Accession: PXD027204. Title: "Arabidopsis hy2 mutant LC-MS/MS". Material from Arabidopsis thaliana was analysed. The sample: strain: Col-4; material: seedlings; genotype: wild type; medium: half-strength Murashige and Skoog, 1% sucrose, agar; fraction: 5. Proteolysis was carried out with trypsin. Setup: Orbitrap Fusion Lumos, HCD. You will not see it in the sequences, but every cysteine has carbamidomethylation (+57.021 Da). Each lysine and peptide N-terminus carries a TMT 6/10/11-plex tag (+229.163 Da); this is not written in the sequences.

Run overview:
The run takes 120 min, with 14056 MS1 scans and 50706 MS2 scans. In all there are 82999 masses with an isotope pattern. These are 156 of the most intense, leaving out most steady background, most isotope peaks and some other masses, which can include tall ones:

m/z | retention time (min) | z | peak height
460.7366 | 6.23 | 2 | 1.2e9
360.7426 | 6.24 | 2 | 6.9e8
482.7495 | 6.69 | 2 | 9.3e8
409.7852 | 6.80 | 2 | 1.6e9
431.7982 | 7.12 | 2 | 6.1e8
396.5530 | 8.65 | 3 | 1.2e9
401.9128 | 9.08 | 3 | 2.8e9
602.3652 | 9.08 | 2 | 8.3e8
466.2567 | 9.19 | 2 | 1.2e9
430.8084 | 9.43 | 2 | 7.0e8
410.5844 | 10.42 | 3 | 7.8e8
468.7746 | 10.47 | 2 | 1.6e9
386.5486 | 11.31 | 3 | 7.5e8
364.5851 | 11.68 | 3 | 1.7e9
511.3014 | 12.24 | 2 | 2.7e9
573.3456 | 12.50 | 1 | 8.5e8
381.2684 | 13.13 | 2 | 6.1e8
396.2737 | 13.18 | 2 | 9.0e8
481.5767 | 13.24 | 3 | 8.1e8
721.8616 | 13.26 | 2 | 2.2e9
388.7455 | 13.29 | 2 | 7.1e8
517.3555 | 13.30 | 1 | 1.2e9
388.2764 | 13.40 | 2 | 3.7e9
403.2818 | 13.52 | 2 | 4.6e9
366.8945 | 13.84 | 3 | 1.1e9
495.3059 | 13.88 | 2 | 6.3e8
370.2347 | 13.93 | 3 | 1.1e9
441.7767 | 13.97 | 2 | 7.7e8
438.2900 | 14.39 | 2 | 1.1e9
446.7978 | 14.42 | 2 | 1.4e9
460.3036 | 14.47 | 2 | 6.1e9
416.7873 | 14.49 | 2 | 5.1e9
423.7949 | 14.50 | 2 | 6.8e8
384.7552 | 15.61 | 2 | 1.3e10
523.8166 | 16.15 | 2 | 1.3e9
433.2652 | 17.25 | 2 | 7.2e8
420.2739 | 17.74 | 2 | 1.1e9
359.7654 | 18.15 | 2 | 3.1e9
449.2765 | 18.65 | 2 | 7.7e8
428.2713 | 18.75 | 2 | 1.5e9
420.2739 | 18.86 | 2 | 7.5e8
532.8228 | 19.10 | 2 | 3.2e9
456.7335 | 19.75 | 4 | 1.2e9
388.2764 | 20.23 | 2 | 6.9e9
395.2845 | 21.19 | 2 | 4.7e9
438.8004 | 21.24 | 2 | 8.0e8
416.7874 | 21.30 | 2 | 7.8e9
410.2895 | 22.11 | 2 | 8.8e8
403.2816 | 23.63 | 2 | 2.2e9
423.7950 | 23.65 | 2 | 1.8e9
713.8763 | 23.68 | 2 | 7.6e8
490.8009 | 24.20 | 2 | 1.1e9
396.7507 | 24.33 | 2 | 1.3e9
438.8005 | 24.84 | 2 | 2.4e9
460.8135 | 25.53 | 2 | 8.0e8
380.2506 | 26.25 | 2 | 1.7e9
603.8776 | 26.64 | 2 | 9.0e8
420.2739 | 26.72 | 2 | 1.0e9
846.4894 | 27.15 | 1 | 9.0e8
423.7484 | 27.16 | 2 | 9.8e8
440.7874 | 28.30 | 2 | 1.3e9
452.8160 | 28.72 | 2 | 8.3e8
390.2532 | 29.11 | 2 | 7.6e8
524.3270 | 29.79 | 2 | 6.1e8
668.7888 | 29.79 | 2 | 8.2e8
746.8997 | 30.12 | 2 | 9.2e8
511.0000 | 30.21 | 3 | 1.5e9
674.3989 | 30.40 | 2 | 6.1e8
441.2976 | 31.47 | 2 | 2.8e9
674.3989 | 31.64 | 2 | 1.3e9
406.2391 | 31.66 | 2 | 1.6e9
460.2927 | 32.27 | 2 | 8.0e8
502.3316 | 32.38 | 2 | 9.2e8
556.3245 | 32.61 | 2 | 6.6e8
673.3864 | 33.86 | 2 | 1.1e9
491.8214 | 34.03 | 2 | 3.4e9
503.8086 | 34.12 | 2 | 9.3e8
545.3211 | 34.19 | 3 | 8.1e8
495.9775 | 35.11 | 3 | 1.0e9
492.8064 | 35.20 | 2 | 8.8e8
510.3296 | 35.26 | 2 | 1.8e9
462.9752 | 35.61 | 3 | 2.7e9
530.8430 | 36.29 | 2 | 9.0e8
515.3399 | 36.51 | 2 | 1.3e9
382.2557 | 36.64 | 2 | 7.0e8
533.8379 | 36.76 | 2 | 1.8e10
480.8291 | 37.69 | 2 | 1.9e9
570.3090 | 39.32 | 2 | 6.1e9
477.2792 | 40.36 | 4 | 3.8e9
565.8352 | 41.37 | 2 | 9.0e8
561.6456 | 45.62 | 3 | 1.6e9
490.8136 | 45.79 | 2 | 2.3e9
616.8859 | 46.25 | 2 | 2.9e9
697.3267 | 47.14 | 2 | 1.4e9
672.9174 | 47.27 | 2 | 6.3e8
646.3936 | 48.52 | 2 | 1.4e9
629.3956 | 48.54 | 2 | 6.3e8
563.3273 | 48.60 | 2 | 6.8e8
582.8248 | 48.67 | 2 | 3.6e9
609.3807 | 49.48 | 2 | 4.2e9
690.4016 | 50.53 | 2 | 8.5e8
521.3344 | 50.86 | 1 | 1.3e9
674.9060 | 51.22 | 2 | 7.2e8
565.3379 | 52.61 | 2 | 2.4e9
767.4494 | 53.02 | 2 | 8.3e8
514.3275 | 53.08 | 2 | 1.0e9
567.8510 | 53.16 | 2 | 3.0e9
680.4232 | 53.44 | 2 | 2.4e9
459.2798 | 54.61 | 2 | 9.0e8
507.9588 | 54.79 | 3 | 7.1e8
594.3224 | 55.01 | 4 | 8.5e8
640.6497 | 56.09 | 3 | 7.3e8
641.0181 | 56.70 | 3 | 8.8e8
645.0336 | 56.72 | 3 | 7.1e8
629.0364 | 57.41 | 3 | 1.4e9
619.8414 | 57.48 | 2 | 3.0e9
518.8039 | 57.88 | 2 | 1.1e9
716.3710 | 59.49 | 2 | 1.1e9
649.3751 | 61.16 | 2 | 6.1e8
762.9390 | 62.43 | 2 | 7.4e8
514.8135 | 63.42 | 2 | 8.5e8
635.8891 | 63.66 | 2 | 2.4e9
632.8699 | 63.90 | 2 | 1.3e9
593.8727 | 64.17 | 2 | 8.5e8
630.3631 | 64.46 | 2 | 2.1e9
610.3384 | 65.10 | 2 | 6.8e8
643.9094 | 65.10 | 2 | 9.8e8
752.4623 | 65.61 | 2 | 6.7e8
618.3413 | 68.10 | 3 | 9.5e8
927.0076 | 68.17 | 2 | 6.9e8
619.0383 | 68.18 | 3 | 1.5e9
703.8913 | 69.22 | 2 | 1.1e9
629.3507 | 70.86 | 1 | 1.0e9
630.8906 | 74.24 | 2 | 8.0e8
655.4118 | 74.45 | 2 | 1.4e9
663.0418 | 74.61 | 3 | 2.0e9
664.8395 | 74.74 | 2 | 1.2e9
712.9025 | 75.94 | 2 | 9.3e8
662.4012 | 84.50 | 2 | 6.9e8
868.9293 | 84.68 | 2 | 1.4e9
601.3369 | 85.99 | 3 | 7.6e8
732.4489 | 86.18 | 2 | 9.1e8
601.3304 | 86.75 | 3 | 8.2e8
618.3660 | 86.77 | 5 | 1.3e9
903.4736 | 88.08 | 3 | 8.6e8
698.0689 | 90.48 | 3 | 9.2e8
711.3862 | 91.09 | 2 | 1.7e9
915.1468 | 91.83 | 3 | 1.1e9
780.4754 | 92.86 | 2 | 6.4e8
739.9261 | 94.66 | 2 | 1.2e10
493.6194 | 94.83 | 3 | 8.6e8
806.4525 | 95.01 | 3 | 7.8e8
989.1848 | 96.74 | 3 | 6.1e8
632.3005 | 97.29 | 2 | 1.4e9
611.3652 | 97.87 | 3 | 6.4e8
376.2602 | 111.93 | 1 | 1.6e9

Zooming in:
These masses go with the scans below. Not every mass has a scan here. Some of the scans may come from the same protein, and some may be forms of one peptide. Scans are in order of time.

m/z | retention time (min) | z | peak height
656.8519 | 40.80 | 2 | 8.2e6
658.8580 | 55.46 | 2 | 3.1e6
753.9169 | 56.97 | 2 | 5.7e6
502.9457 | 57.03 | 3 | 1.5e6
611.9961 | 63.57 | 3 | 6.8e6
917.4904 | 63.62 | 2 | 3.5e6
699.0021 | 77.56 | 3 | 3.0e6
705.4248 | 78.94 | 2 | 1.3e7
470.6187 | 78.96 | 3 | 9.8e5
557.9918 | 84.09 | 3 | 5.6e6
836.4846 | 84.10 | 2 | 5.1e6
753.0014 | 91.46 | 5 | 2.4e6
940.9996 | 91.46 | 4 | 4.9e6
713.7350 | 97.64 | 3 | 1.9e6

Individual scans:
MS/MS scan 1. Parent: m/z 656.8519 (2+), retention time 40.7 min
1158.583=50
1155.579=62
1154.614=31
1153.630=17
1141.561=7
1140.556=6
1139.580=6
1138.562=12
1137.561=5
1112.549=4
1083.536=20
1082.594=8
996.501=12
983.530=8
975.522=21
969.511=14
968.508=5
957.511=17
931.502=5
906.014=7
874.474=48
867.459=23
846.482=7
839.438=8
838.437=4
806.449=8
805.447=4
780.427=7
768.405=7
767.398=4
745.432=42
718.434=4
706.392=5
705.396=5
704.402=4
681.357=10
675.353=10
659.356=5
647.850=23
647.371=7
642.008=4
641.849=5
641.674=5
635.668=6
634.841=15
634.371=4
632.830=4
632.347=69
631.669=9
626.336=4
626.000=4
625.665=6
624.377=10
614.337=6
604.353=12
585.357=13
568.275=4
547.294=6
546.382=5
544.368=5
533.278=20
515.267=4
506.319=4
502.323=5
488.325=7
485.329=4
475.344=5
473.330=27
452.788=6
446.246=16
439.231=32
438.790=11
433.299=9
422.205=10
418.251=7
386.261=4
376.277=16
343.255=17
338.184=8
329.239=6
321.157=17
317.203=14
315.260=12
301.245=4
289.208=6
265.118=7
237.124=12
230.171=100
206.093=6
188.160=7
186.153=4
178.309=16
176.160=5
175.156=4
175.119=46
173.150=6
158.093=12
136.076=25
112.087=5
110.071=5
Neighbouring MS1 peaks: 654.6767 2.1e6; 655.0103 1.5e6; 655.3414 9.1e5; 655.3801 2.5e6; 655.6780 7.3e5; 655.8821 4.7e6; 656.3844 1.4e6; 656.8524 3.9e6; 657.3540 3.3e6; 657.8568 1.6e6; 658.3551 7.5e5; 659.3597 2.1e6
Peptide call: SESVIETYR (confidence 0.99)
Protein: BSD domain-containing protein (At1g03350, A0A178W020)
Explained peaks: imm. R-NH3 at 112.09 | imm. Y at 136.08 | y1-NH3 at 158.09 | y1 at 175.12 | intact tag at 230.17 | a1 at 289.21 | b1 at 317.20 | y2-NH3 at 321.16 | y2 at 338.18 | a2 at 418.25 | y3-NH3 at 422.21 | y3 at 439.23 | b2 at 446.25 | b3-H2O at 515.27 | b3 at 533.28 | y4 at 568.28 | a4 at 604.35 | b4-H2O at 614.34 | b4 at 632.35 | parent-H2O²⁺ at 647.85 | y5 at 681.36 | b5 at 745.43 | y6 at 780.43 | a6 at 846.48 | y7 at 867.46 | b6 at 874.47 | b7-H2O at 957.51 | b7 at 975.52 | y8 at 996.50

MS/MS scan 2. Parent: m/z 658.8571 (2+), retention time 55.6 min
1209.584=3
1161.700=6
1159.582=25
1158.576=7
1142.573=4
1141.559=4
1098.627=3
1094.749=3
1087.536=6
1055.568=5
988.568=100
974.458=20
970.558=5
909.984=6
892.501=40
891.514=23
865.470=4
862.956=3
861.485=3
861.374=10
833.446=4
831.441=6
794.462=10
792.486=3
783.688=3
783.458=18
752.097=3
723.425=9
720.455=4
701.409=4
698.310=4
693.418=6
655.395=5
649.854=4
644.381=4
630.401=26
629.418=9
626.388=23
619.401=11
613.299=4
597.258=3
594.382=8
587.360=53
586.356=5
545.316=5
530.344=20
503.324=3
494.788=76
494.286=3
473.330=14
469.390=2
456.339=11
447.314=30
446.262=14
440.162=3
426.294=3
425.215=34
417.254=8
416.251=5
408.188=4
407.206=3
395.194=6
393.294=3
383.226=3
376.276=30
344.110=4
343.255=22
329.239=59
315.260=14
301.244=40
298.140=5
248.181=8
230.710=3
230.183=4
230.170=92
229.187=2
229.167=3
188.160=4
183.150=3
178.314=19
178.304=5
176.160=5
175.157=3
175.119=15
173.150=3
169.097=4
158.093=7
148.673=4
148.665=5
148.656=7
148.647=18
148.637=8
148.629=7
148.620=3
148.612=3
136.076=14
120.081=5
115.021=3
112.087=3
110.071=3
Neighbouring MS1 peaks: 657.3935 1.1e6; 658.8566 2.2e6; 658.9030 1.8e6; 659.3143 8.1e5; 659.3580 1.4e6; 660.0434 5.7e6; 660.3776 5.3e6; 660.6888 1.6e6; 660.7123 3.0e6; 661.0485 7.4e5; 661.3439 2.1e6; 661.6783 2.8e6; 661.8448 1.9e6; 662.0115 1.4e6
Peptide call: ILYTGDYSR (confidence 0.99)
Protein: Cleavage and polyadenylation specificity factor subunit 3-I (CPSF73-I, Q9C952)
Explained peaks: imm. R-NH3 at 112.09 | imm. Y at 136.08 | y1-NH3 at 158.09 | y1 at 175.12 | intact tag at 230.17 | a1 at 315.26 | b1 at 343.26 | y3-H2O at 407.21 | y3-NH3 at 408.19 | y3 at 425.22 | b2 at 456.34 | y5 at 597.26 | b3 at 619.40 | parent-H2O²⁺ at 649.85 | y6 at 698.31 | b4 at 720.46 | y7 at 861.37 | b6 at 892.50 | y8 at 974.46 | b7 at 1055.57
Looks chimeric with: VPPAEFAK (2+), giving y1 at 376.28 | b2 at 426.29 | y2 at 447.31 | b4 at 594.38 | b5 at 723.43 | y5 at 794.46 | y6 at 891.51 | y7 at 988.57

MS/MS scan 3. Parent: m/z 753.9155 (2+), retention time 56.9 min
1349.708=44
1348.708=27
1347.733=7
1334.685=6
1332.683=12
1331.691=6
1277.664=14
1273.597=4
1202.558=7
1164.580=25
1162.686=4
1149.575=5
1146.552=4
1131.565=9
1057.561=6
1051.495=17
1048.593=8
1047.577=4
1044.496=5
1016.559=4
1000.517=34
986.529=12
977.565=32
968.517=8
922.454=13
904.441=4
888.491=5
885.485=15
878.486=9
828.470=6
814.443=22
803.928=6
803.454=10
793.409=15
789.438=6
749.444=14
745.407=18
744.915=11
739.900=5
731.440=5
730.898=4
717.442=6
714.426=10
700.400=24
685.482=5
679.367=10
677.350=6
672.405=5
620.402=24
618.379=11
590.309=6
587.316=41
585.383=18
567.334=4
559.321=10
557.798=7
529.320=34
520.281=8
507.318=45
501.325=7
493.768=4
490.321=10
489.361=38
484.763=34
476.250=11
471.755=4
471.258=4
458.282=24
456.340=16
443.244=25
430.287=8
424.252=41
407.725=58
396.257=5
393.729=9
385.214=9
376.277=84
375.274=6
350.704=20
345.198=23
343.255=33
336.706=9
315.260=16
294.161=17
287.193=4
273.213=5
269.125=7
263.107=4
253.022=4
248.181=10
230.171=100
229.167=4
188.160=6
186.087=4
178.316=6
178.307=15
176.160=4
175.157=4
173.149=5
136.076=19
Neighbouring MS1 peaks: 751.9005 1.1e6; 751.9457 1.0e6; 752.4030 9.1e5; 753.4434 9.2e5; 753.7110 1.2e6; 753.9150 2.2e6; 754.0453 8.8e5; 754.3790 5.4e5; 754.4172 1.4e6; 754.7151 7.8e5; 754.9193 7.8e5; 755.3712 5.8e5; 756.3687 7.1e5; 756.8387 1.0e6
Peptide call: LLEENGDMK (confidence 0.99)
Protein: BSD domain-containing protein (At1g03350, A0A178W020)
Explained peaks: intact tag at 230.17 | a1 at 315.26 | b1 at 343.26 | y1 at 376.28 | b2 at 456.34 | y2 at 507.32 | b3 at 585.38 | y4 at 679.37 | b4 at 714.43 | parent-H2O²⁺ at 744.92 | parent-NH3²⁺ at 745.41 | y5 at 793.41 | b5 at 828.47 | b6 at 885.49 | y6-H2O at 904.44 | y6 at 922.45 | b7 at 1000.52 | y7 at 1051.50 | b8 at 1131.57 | y8 at 1164.58

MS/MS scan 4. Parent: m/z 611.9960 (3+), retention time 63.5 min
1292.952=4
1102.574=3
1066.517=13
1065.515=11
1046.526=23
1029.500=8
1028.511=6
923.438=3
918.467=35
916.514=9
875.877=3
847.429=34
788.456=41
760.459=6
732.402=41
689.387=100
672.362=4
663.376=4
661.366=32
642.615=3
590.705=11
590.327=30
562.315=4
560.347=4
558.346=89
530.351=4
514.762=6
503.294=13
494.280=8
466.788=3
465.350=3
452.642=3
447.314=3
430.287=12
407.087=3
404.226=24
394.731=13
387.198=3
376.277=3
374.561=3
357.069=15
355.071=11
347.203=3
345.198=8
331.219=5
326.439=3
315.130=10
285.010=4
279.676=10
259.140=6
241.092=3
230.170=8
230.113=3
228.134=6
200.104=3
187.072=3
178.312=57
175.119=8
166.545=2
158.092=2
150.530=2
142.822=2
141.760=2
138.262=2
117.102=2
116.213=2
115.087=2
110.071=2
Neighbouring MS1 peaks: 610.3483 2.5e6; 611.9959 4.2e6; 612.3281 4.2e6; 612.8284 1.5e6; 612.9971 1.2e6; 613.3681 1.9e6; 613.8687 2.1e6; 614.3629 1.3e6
Peptide call: TVQMVQADAASVGATR (confidence 0.99)
Protein: Cell division protein FtsZ homolog 2-1, chloroplastic (FTSZ2-1, O82533)
Explained peaks: y1-NH3 at 158.09 | y1 at 175.12 | int. AD at 187.07 | int. QA at 200.10 | int. VQ at 228.13 | int. AAS at 230.11 | intact tag at 230.17 | y2-NH3 at 259.14 | int. QAD at 315.13 | b1 at 331.22 | y3 at 347.20 | y4-NH3 at 387.20 | y4 at 404.23 | b2 at 430.29 | y5 at 503.29 | y11-H2O²⁺ at 514.76 | a3 at 530.35 | b3 at 558.35 | y6 at 590.33 | y7 at 661.37 | b4-NH3 at 672.36 | b4 at 689.39 | y8 at 732.40 | a5 at 760.46 | b5 at 788.46 | y9 at 847.43 | b6 at 916.51 | y10 at 918.47 | y11-H2O at 1028.51 | y11-NH3 at 1029.50 | y11 at 1046.53 | b8 at 1102.57

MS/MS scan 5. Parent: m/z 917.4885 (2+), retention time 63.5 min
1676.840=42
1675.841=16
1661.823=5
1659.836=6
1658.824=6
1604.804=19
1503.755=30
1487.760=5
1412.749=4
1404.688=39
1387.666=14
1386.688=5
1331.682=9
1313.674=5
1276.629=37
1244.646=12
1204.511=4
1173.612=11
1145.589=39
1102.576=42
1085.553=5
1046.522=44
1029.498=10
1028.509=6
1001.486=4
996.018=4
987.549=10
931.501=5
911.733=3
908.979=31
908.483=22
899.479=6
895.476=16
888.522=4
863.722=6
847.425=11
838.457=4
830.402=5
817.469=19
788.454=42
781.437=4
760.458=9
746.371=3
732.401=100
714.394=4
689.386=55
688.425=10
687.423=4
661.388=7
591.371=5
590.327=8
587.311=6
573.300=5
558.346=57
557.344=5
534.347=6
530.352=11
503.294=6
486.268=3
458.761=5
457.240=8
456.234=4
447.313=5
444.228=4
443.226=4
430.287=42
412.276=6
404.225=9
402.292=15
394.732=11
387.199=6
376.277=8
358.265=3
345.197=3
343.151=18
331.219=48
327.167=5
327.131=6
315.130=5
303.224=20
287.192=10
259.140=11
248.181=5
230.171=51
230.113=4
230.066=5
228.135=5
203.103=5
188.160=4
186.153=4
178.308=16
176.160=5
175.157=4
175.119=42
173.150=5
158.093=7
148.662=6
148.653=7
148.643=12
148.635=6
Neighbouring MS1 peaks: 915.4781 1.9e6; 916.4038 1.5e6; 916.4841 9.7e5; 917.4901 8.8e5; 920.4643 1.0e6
Same neutral mass as scan 4, in a different charge state and at about the same time. Recurring here: that scan's b8, y1, y4, y5, y6, y8, y9 and y11.
Peptide call: TVQMVQADAASVGATR (confidence 0.99)
Protein: Cell division protein FtsZ homolog 2-1, chloroplastic (FTSZ2-1, O82533)
Explained peaks: y1-NH3 at 158.09 | y1 at 175.12 | int. VQ at 228.14 | int. AAS at 230.11 | intact tag at 230.17 | y2-NH3 at 259.14 | a1 at 303.22 | int. QAD at 315.13 | b1 at 331.22 | y4-NH3 at 387.20 | a2 at 402.29 | y4 at 404.23 | b2-H2O at 412.28 | b2 at 430.29 | y5-NH3 at 486.27 | y5 at 503.29 | a3 at 530.35 | b3 at 558.35 | y12²⁺ at 573.30 | y6 at 590.33 | a4 at 661.39 | b4 at 689.39 | y8-H2O at 714.39 | y8 at 732.40 | a5 at 760.46 | b5 at 788.45 | y9-NH3 at 830.40 | y9 at 847.43 | b6-NH3 at 899.48 | parent-H2O²⁺ at 908.48 | parent-NH3²⁺ at 908.98 | b7 at 987.55 | y11-H2O at 1028.51 | y11-NH3 at 1029.50 | y11 at 1046.52 | b8-NH3 at 1085.55 | b8 at 1102.58 | y12 at 1145.59 | b9 at 1173.61 | b10 at 1244.65 | y13 at 1276.63 | b11-H2O at 1313.67 | b11 at 1331.68 | y14-H2O at 1386.69 | y14-NH3 at 1387.67 | y14 at 1404.69 | b12-H2O at 1412.75 | b13 at 1487.76 | y15 at 1503.76

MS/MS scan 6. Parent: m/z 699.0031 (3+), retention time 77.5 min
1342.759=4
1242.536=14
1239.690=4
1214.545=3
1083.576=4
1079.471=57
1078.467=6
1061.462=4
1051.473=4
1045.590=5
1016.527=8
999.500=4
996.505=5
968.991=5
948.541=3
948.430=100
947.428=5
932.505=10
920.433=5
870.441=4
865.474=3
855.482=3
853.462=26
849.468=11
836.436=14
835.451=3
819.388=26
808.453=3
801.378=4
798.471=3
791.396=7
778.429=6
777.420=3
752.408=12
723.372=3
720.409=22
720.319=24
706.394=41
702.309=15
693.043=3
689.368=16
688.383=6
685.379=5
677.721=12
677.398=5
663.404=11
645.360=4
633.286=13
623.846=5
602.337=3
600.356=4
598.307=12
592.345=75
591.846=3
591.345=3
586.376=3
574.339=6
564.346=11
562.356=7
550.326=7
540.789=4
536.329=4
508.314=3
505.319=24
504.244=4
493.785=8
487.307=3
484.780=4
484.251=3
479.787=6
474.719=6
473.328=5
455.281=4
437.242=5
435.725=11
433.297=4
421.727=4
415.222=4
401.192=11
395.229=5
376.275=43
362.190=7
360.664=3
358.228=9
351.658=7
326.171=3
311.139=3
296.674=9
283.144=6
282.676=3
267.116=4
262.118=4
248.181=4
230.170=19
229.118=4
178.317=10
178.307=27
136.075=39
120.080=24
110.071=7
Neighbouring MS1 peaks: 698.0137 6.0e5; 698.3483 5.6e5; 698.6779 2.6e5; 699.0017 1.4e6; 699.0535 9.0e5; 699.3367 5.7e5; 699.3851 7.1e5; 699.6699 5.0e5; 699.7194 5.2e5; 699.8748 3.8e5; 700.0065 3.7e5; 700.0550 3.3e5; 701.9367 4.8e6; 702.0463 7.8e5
Peptide call: NCESVEMYFNSEK (confidence 0.99)
Protein: Cleavage and polyadenylation specificity factor subunit 3-I (CPSF73-I, Q9C952)
Explained peaks: imm. F at 120.08 | imm. Y at 136.08 | int. VE at 229.12 | intact tag at 230.17 | int. FN at 262.12 | int. YF-CO at 283.14 | int. YF at 311.14 | y1 at 376.28 | y2-H2O at 487.31 | b2 at 504.24 | y2 at 505.32 | y3-H2O at 574.34 | y3 at 592.35 | b3 at 633.29 | y4-H2O at 688.38 | y4-NH3 at 689.37 | b4-H2O at 702.31 | y4 at 706.39 | b4 at 720.32 | a5 at 791.40 | b5-H2O at 801.38 | b5 at 819.39 | y5-H2O at 835.45 | y5-NH3 at 836.44 | y5 at 853.46 | a6 at 920.43 | b6 at 948.43 | y6-NH3 at 999.50 | y6 at 1016.53 | a7 at 1051.47 | b7-H2O at 1061.46 | b7 at 1079.47 | a8 at 1214.55 | b8 at 1242.54
Looks chimeric with: GAPHPPSLLM[Oxidation]ADTWK (3+), giving b2 at 358.23 | b3 at 455.28 | y2 at 562.36 | y3 at 663.40 | y4 at 778.43 | y5 at 849.47 | y6 at 996.51

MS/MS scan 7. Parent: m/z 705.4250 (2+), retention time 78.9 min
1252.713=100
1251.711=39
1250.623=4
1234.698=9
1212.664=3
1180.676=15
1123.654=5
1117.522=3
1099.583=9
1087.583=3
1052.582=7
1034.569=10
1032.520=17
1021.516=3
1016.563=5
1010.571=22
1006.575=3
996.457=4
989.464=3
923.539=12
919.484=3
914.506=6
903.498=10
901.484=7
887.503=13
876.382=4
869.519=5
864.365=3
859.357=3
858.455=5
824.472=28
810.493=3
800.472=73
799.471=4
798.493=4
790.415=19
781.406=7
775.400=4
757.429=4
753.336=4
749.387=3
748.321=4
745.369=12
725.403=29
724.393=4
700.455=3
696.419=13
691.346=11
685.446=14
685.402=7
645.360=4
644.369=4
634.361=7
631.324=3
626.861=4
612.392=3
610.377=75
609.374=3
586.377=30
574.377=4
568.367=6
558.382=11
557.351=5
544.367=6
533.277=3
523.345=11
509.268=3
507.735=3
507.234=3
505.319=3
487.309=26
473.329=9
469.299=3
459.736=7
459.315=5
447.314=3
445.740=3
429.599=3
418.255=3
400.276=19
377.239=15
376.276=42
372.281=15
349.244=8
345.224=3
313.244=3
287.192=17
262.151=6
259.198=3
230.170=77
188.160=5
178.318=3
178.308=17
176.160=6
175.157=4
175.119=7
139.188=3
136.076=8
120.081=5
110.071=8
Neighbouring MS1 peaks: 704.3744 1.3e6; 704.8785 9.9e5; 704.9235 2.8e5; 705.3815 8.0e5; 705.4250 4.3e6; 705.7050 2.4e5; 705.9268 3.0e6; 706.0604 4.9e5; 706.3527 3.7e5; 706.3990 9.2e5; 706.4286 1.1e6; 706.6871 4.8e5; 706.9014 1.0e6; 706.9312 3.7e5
Peptide call: GLSVVDSFK (confidence 0.99)
Protein: Farnesyl pyrophosphate synthase 1, mitochondrial (FPS1, Q09152)
Explained peaks: imm. F at 120.08 | intact tag at 230.17 | a1 at 259.20 | b1 at 287.19 | a2 at 372.28 | y1 at 376.28 | b2 at 400.28 | a3 at 459.32 | b3-H2O at 469.30 | b3 at 487.31 | y2 at 523.35 | a4 at 558.38 | b4-H2O at 568.37 | b4 at 586.38 | y3 at 610.38 | b5 at 685.45 | parent-H2O²⁺ at 696.42 | y4 at 725.40 | b6 at 800.47 | y5 at 824.47 | b7 at 887.50 | y6 at 923.54 | a8 at 1006.58 | y7 at 1010.57 | b8-H2O at 1016.56 | b8 at 1034.57 | y8 at 1123.65

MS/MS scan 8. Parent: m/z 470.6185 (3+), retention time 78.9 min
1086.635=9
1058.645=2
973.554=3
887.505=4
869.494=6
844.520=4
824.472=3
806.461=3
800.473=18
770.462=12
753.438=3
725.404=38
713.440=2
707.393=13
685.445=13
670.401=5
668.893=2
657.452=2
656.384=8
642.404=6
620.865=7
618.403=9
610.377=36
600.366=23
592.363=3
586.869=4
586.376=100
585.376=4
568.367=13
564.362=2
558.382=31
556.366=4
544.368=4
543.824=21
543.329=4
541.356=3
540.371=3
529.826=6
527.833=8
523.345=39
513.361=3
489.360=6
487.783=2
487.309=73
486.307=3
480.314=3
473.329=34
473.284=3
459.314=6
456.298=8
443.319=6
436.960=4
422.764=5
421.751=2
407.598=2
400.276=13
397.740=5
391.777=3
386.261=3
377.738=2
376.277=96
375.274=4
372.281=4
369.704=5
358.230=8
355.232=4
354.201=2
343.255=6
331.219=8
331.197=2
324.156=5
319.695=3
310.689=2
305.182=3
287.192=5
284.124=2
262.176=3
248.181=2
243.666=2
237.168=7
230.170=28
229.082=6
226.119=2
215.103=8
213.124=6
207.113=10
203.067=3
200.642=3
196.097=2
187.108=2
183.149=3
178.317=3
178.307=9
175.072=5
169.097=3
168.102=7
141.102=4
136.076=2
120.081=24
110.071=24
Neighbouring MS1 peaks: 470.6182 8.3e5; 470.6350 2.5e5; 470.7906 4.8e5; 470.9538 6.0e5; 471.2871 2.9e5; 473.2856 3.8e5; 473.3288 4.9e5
The same neutral mass as scan 7, at another charge and at about the same time. Recurring here: that scan's b5, b6, b7, y1, y2, y3, y4 and y5.
Peptide call: GLSVVDSFK (confidence 0.99)
Protein: Farnesyl pyrophosphate synthase 1, mitochondrial (FPS1, Q09152)
Explained peaks: imm. F at 120.08 | int. SV-H2O at 169.10 | int. DS-CO at 175.07 | int. SV at 187.11 | int. DS at 203.07 | int. VD at 215.10 | intact tag at 230.17 | y2²⁺ at 262.18 | b1 at 287.19 | y4-H2O²⁺ at 354.20 | a2 at 372.28 | y1 at 376.28 | b2 at 400.28 | a3 at 459.31 | b3 at 487.31 | y2 at 523.35 | a4 at 558.38 | b4-H2O at 568.37 | b4 at 586.38 | y3-H2O at 592.36 | y3 at 610.38 | a5 at 657.45 | b5 at 685.45 | y4-H2O at 707.39 | y4 at 725.40 | b6 at 800.47 | y5-H2O at 806.46 | y5 at 824.47 | b7-H2O at 869.49 | b7 at 887.51

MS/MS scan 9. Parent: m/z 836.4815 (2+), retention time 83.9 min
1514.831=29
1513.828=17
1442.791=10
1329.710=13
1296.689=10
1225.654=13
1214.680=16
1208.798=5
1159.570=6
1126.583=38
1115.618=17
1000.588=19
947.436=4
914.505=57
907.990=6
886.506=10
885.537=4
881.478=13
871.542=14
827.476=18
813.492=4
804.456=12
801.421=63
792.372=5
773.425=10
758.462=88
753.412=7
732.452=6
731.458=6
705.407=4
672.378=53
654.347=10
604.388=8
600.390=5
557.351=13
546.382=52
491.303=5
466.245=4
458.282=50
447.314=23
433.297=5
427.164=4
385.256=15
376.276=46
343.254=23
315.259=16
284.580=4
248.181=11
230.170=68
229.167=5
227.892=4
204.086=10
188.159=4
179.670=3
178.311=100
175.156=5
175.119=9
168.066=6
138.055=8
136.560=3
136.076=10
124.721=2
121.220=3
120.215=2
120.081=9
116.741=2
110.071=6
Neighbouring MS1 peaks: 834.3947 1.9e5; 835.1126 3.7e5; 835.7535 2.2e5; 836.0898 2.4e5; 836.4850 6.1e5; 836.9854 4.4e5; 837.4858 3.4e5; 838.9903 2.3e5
Peptide call: LDVDELPDVAK (confidence 0.99)
Protein: Thioredoxin H2 (TRX2, Q38879)
Explained peaks: intact tag at 230.17 | a1 at 315.26 | b1 at 343.25 | y1 at 376.28 | y2 at 447.31 | b2 at 458.28 | y3 at 546.38 | b3 at 557.35 | b4 at 672.38 | y5 at 758.46 | a5 at 773.43 | b5 at 801.42 | parent-H2O²⁺ at 827.48 | y6 at 871.54 | a6 at 886.51 | b6 at 914.51 | y7 at 1000.59 | y8 at 1115.62 | b8 at 1126.58 | y9 at 1214.68 | b9 at 1225.65 | b10 at 1296.69 | y10 at 1329.71

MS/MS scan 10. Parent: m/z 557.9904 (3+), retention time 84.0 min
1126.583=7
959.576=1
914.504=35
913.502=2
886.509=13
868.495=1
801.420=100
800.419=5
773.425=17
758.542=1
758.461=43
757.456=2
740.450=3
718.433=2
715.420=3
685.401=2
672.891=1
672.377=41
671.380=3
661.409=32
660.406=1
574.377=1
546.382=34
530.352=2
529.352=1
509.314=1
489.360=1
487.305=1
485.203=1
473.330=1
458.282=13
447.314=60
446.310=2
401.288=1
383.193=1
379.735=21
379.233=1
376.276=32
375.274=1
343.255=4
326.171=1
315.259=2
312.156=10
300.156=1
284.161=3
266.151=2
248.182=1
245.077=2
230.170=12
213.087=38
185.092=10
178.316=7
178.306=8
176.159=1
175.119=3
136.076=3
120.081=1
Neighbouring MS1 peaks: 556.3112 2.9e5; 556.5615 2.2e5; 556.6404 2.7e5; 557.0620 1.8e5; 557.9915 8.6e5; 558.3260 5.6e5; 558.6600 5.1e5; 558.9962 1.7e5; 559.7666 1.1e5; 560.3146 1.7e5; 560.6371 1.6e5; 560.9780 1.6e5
The same neutral mass as scan 9, at another charge and at about the same time. The peaks in common include scan 9's b4, b5, b6, b8, y1, y2, y3 and y5.
Peptide call: LDVDELPDVAK (confidence 0.99)
Protein: Thioredoxin H2 (TRX2, Q38879)
Explained peaks: int. PD-CO at 185.09 | int. PD at 213.09 | intact tag at 230.17 | int. DE at 245.08 | int. PDV at 312.16 | a1 at 315.26 | int. LPD at 326.17 | b1 at 343.26 | y1 at 376.28 | y5²⁺ at 379.74 | int. PDVA at 383.19 | y2 at 447.31 | b2 at 458.28 | a3 at 529.35 | y3 at 546.38 | y4 at 661.41 | b4 at 672.38 | y5-H2O at 740.45 | y5 at 758.46 | a5 at 773.43 | b5 at 801.42 | a6 at 886.51 | b6 at 914.50 | b8 at 1126.58

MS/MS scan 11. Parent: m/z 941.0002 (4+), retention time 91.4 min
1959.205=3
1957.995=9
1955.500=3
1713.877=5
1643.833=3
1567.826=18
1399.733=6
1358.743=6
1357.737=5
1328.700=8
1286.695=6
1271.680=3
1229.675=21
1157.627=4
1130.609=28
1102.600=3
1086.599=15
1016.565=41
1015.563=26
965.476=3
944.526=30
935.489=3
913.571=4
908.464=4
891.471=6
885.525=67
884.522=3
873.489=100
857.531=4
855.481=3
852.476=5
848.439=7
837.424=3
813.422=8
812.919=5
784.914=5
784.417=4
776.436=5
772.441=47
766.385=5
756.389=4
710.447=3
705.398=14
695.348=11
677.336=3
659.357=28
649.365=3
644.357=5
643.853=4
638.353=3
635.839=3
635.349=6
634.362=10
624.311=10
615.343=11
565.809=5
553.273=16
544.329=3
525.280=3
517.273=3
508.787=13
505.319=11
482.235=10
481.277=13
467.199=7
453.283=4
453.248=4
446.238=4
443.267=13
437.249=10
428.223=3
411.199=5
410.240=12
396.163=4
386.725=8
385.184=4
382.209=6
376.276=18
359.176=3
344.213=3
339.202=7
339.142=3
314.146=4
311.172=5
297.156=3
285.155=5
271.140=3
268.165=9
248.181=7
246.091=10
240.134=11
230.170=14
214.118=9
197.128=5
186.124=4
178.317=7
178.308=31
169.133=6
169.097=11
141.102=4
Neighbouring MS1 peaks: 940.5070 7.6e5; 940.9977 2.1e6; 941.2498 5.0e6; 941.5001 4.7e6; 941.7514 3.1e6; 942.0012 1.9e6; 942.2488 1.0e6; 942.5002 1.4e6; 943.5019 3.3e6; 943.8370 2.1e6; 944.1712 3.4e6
Peptide call: NVTDLIMNVGAGGGGGAPVAAAAPAAGGGAAAAPAAEEK (confidence 0.99)
Protein: Large ribosomal subunit protein P1w (RPP1A, Q8LCW9)
Explained peaks: int. AP-CO at 141.10 | int. AP at 169.10 | int. PV-CO at 169.13 | int. NV-CO at 186.12 | int. PV at 197.13 | int. NV at 214.12 | intact tag at 230.17 | int. AAP at 240.13 | int. MN at 246.09 | int. APV at 268.17 | int. NVG at 271.14 | int. VGAG at 285.16 | int. PAAG at 297.16 | int. AAAP at 311.17 | int. APVA at 339.20 | b1 at 344.21 | int. IMN at 359.18 | y1 at 376.28 | int. PVAAA at 410.24 | int. PAAGGG at 411.20 | y6²⁺ at 437.25 | int. PVAAAA at 481.28 | y2 at 505.32 | b3 at 544.33 | y3 at 634.36 | b4 at 659.36 | y4 at 705.40 | b5 at 772.44 | y5 at 776.44 | y16²⁺ at 784.42 | y16²⁺ 13C at 784.91 | y6-H2O at 855.48 | a6 at 857.53 | y6 at 873.49 | b6 at 885.53 | y7 at 944.53 | y8 at 1015.56 | b7 at 1016.57 | y9 at 1086.60 | b8 at 1130.61 | y10 at 1157.63 | b9 at 1229.68 | y12 at 1271.68 | b10 at 1286.70 | y13 at 1328.70 | b11 at 1357.74 | b11 13C at 1358.74 | y14 at 1399.73 | y16 at 1567.83 | b17 at 1713.88

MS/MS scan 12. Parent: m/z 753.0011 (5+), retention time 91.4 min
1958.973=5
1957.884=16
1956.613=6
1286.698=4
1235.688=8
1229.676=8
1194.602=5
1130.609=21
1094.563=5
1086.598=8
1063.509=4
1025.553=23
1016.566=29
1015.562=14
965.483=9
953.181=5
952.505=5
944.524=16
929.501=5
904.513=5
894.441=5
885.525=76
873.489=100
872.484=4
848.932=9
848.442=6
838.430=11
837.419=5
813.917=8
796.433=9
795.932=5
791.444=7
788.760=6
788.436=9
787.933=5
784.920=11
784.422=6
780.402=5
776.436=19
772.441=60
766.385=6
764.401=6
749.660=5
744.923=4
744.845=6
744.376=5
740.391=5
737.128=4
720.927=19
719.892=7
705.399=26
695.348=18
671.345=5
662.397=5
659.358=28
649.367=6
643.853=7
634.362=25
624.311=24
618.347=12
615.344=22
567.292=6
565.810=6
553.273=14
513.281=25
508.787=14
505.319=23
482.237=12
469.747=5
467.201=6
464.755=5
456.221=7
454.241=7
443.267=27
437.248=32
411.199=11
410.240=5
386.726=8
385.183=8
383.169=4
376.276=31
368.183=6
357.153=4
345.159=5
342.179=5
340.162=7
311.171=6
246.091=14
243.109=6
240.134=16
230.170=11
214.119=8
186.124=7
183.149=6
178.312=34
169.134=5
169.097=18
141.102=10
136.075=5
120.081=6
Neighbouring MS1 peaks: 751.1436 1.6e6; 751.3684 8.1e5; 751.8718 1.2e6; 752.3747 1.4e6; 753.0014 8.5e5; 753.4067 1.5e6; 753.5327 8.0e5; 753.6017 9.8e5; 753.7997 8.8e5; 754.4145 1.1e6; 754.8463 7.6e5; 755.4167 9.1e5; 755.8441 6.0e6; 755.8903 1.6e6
The same neutral mass as scan 11, at another charge and at about the same time. The peaks in common include scan 11's y4, y5, y6, y6²⁺, y7, y8, y9 and y16²⁺.
Peptide call: NVTDLIMNVGAGGGGGAPVAAAAPAAGGGAAAAPAAEEK (confidence 0.90)
Protein: Large ribosomal subunit protein P1w (RPP1A, Q8LCW9)
Explained peaks: int. AP-CO at 141.10 | int. AP at 169.10 | int. NV-CO at 186.12 | int. NV at 214.12 | intact tag at 230.17 | int. AAP at 240.13 | int. GAGG at 243.11 | int. MN at 246.09 | int. AAAP at 311.17 | int. NVGA at 342.18 | int. MNV at 345.16 | y1 at 376.28 | int. PVAAA at 410.24 | int. PAAGGG at 411.20 | y6²⁺ at 437.25 | y2 at 505.32 | y3 at 634.36 | b4 at 659.36 | y4 at 705.40 | b5 at 772.44 | y5 at 776.44 | y16²⁺ at 784.42 | y16²⁺ 13C at 784.92 | y6 at 873.49 | b6 at 885.53 | y7 at 944.52 | y8 at 1015.56 | b7 at 1016.57 | y9 at 1086.60 | b8 at 1130.61 | b9 at 1229.68 | b10 at 1286.70

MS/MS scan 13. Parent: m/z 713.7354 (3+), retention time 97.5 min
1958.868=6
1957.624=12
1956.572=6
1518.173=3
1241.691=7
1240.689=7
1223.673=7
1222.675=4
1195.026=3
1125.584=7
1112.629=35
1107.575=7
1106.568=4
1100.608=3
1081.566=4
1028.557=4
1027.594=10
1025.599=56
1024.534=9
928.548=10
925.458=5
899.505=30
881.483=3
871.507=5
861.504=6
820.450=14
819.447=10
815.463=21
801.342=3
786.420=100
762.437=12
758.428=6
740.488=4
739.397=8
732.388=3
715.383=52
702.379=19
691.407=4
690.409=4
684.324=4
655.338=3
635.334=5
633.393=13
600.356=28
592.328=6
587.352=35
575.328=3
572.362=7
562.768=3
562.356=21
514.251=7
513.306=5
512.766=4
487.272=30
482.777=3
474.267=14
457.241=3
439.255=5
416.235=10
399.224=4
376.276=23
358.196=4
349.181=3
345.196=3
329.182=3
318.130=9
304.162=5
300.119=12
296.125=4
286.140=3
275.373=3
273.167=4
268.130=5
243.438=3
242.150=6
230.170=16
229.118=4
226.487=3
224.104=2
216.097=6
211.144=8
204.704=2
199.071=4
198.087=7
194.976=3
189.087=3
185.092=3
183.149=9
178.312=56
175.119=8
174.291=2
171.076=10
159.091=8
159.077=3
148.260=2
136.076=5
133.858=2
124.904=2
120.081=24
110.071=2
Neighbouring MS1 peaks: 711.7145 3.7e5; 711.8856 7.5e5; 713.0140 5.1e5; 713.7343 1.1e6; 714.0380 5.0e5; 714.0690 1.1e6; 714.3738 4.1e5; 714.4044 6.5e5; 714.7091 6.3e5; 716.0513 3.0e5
Peptide call: DAALN[Deamidated]AIQSPLLDIGIER (confidence 0.99)
Protein: Cell division protein FtsZ homolog 2-1, chloroplastic (FTSZ2-1, O82533) (or a close relative)
Explained peaks: y1 at 175.12 | int. PL-CO at 183.15 | int. SP at 185.09 | int. QS-H2O at 198.09 | int. PL at 211.14 | int. QS at 216.10 | int. LN[Deamidated] at 229.12 | intact tag at 230.17 | int. IQ at 242.15 | int. DIG at 286.14 | y2 at 304.16 | int. IQS at 329.18 | b1 at 345.20 | int. LDIG at 399.22 | b2 at 416.24 | int. PLLD at 439.26 | y4-NH3 at 457.24 | y4 at 474.27 | b3 at 487.27 | y9²⁺ at 513.31 | a4 at 572.36 | y16³⁺ at 575.33 | y5 at 587.35 | b4 at 600.36 | y6 at 702.38 | b5 at 715.38 | a6 at 758.43 | b6 at 786.42 | y7 at 815.46 | a7 at 871.51 | b7 at 899.51 | y8 at 928.55 | y9 at 1025.60 | y10 at 1112.63 | y11-H2O at 1222.68 | y11-NH3 at 1223.67 | y11 at 1240.69 | y11 13C at 1241.69

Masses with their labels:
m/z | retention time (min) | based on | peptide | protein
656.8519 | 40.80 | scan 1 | SESVIETYR | BSD domain-containing protein (A0A178W020)
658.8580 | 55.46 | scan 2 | ILYTGDYSR | CPSF73-I
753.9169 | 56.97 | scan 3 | LLEENGDMK | BSD domain-containing protein (A0A178W020)
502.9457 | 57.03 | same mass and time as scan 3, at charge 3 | LLEENGDMK | BSD domain-containing protein (A0A178W020)
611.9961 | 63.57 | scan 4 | TVQMVQADAASVGATR | FTSZ2-1
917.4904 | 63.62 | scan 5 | TVQMVQADAASVGATR | FTSZ2-1
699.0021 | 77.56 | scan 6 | NCESVEMYFNSEK | CPSF73-I
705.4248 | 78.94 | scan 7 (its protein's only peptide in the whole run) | GLSVVDSFK | FPS1 (rests on one peptide)
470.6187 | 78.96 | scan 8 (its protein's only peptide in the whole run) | GLSVVDSFK | FPS1 (rests on one peptide)
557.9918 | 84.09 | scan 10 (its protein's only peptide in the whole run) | LDVDELPDVAK | TRX2 (rests on one peptide)
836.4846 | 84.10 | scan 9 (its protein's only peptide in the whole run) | LDVDELPDVAK | TRX2 (rests on one peptide)
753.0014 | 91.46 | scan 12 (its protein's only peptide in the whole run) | NVTDLIMNVGAGGGGGAPVAAAAPAAGGGAAAAPAAEEK | RPP1A (rests on one peptide)
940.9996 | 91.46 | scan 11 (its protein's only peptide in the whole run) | NVTDLIMNVGAGGGGGAPVAAAAPAAGGGAAAAPAAEEK | RPP1A (rests on one peptide)
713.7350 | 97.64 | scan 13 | DAALN[Deamidated]AIQSPLLDIGIER | FTSZ2-1 (or a close relative)

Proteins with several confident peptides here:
- Scans 1 and 3: 2 peptides of BSD domain-containing protein (At1g03350, A0A178W020). These scans cover residues 62-70 and 195-203 of its 470 residues.
- Scans 2 and 6: 2 peptides of Cleavage and polyadenylation specificity factor subunit 3-I (CPSF73-I, Q9C952). These scans cover residues 184-192 and 457-469 of its 693 residues.
- Scans 4, 5 and 13: 2 peptides of Cell division protein FtsZ homolog 2-1, chloroplastic (FTSZ2-1, O82533). These scans cover residues 348-365 and 434-449 of its 478 residues. 1 of the peptides could also come from a close relative.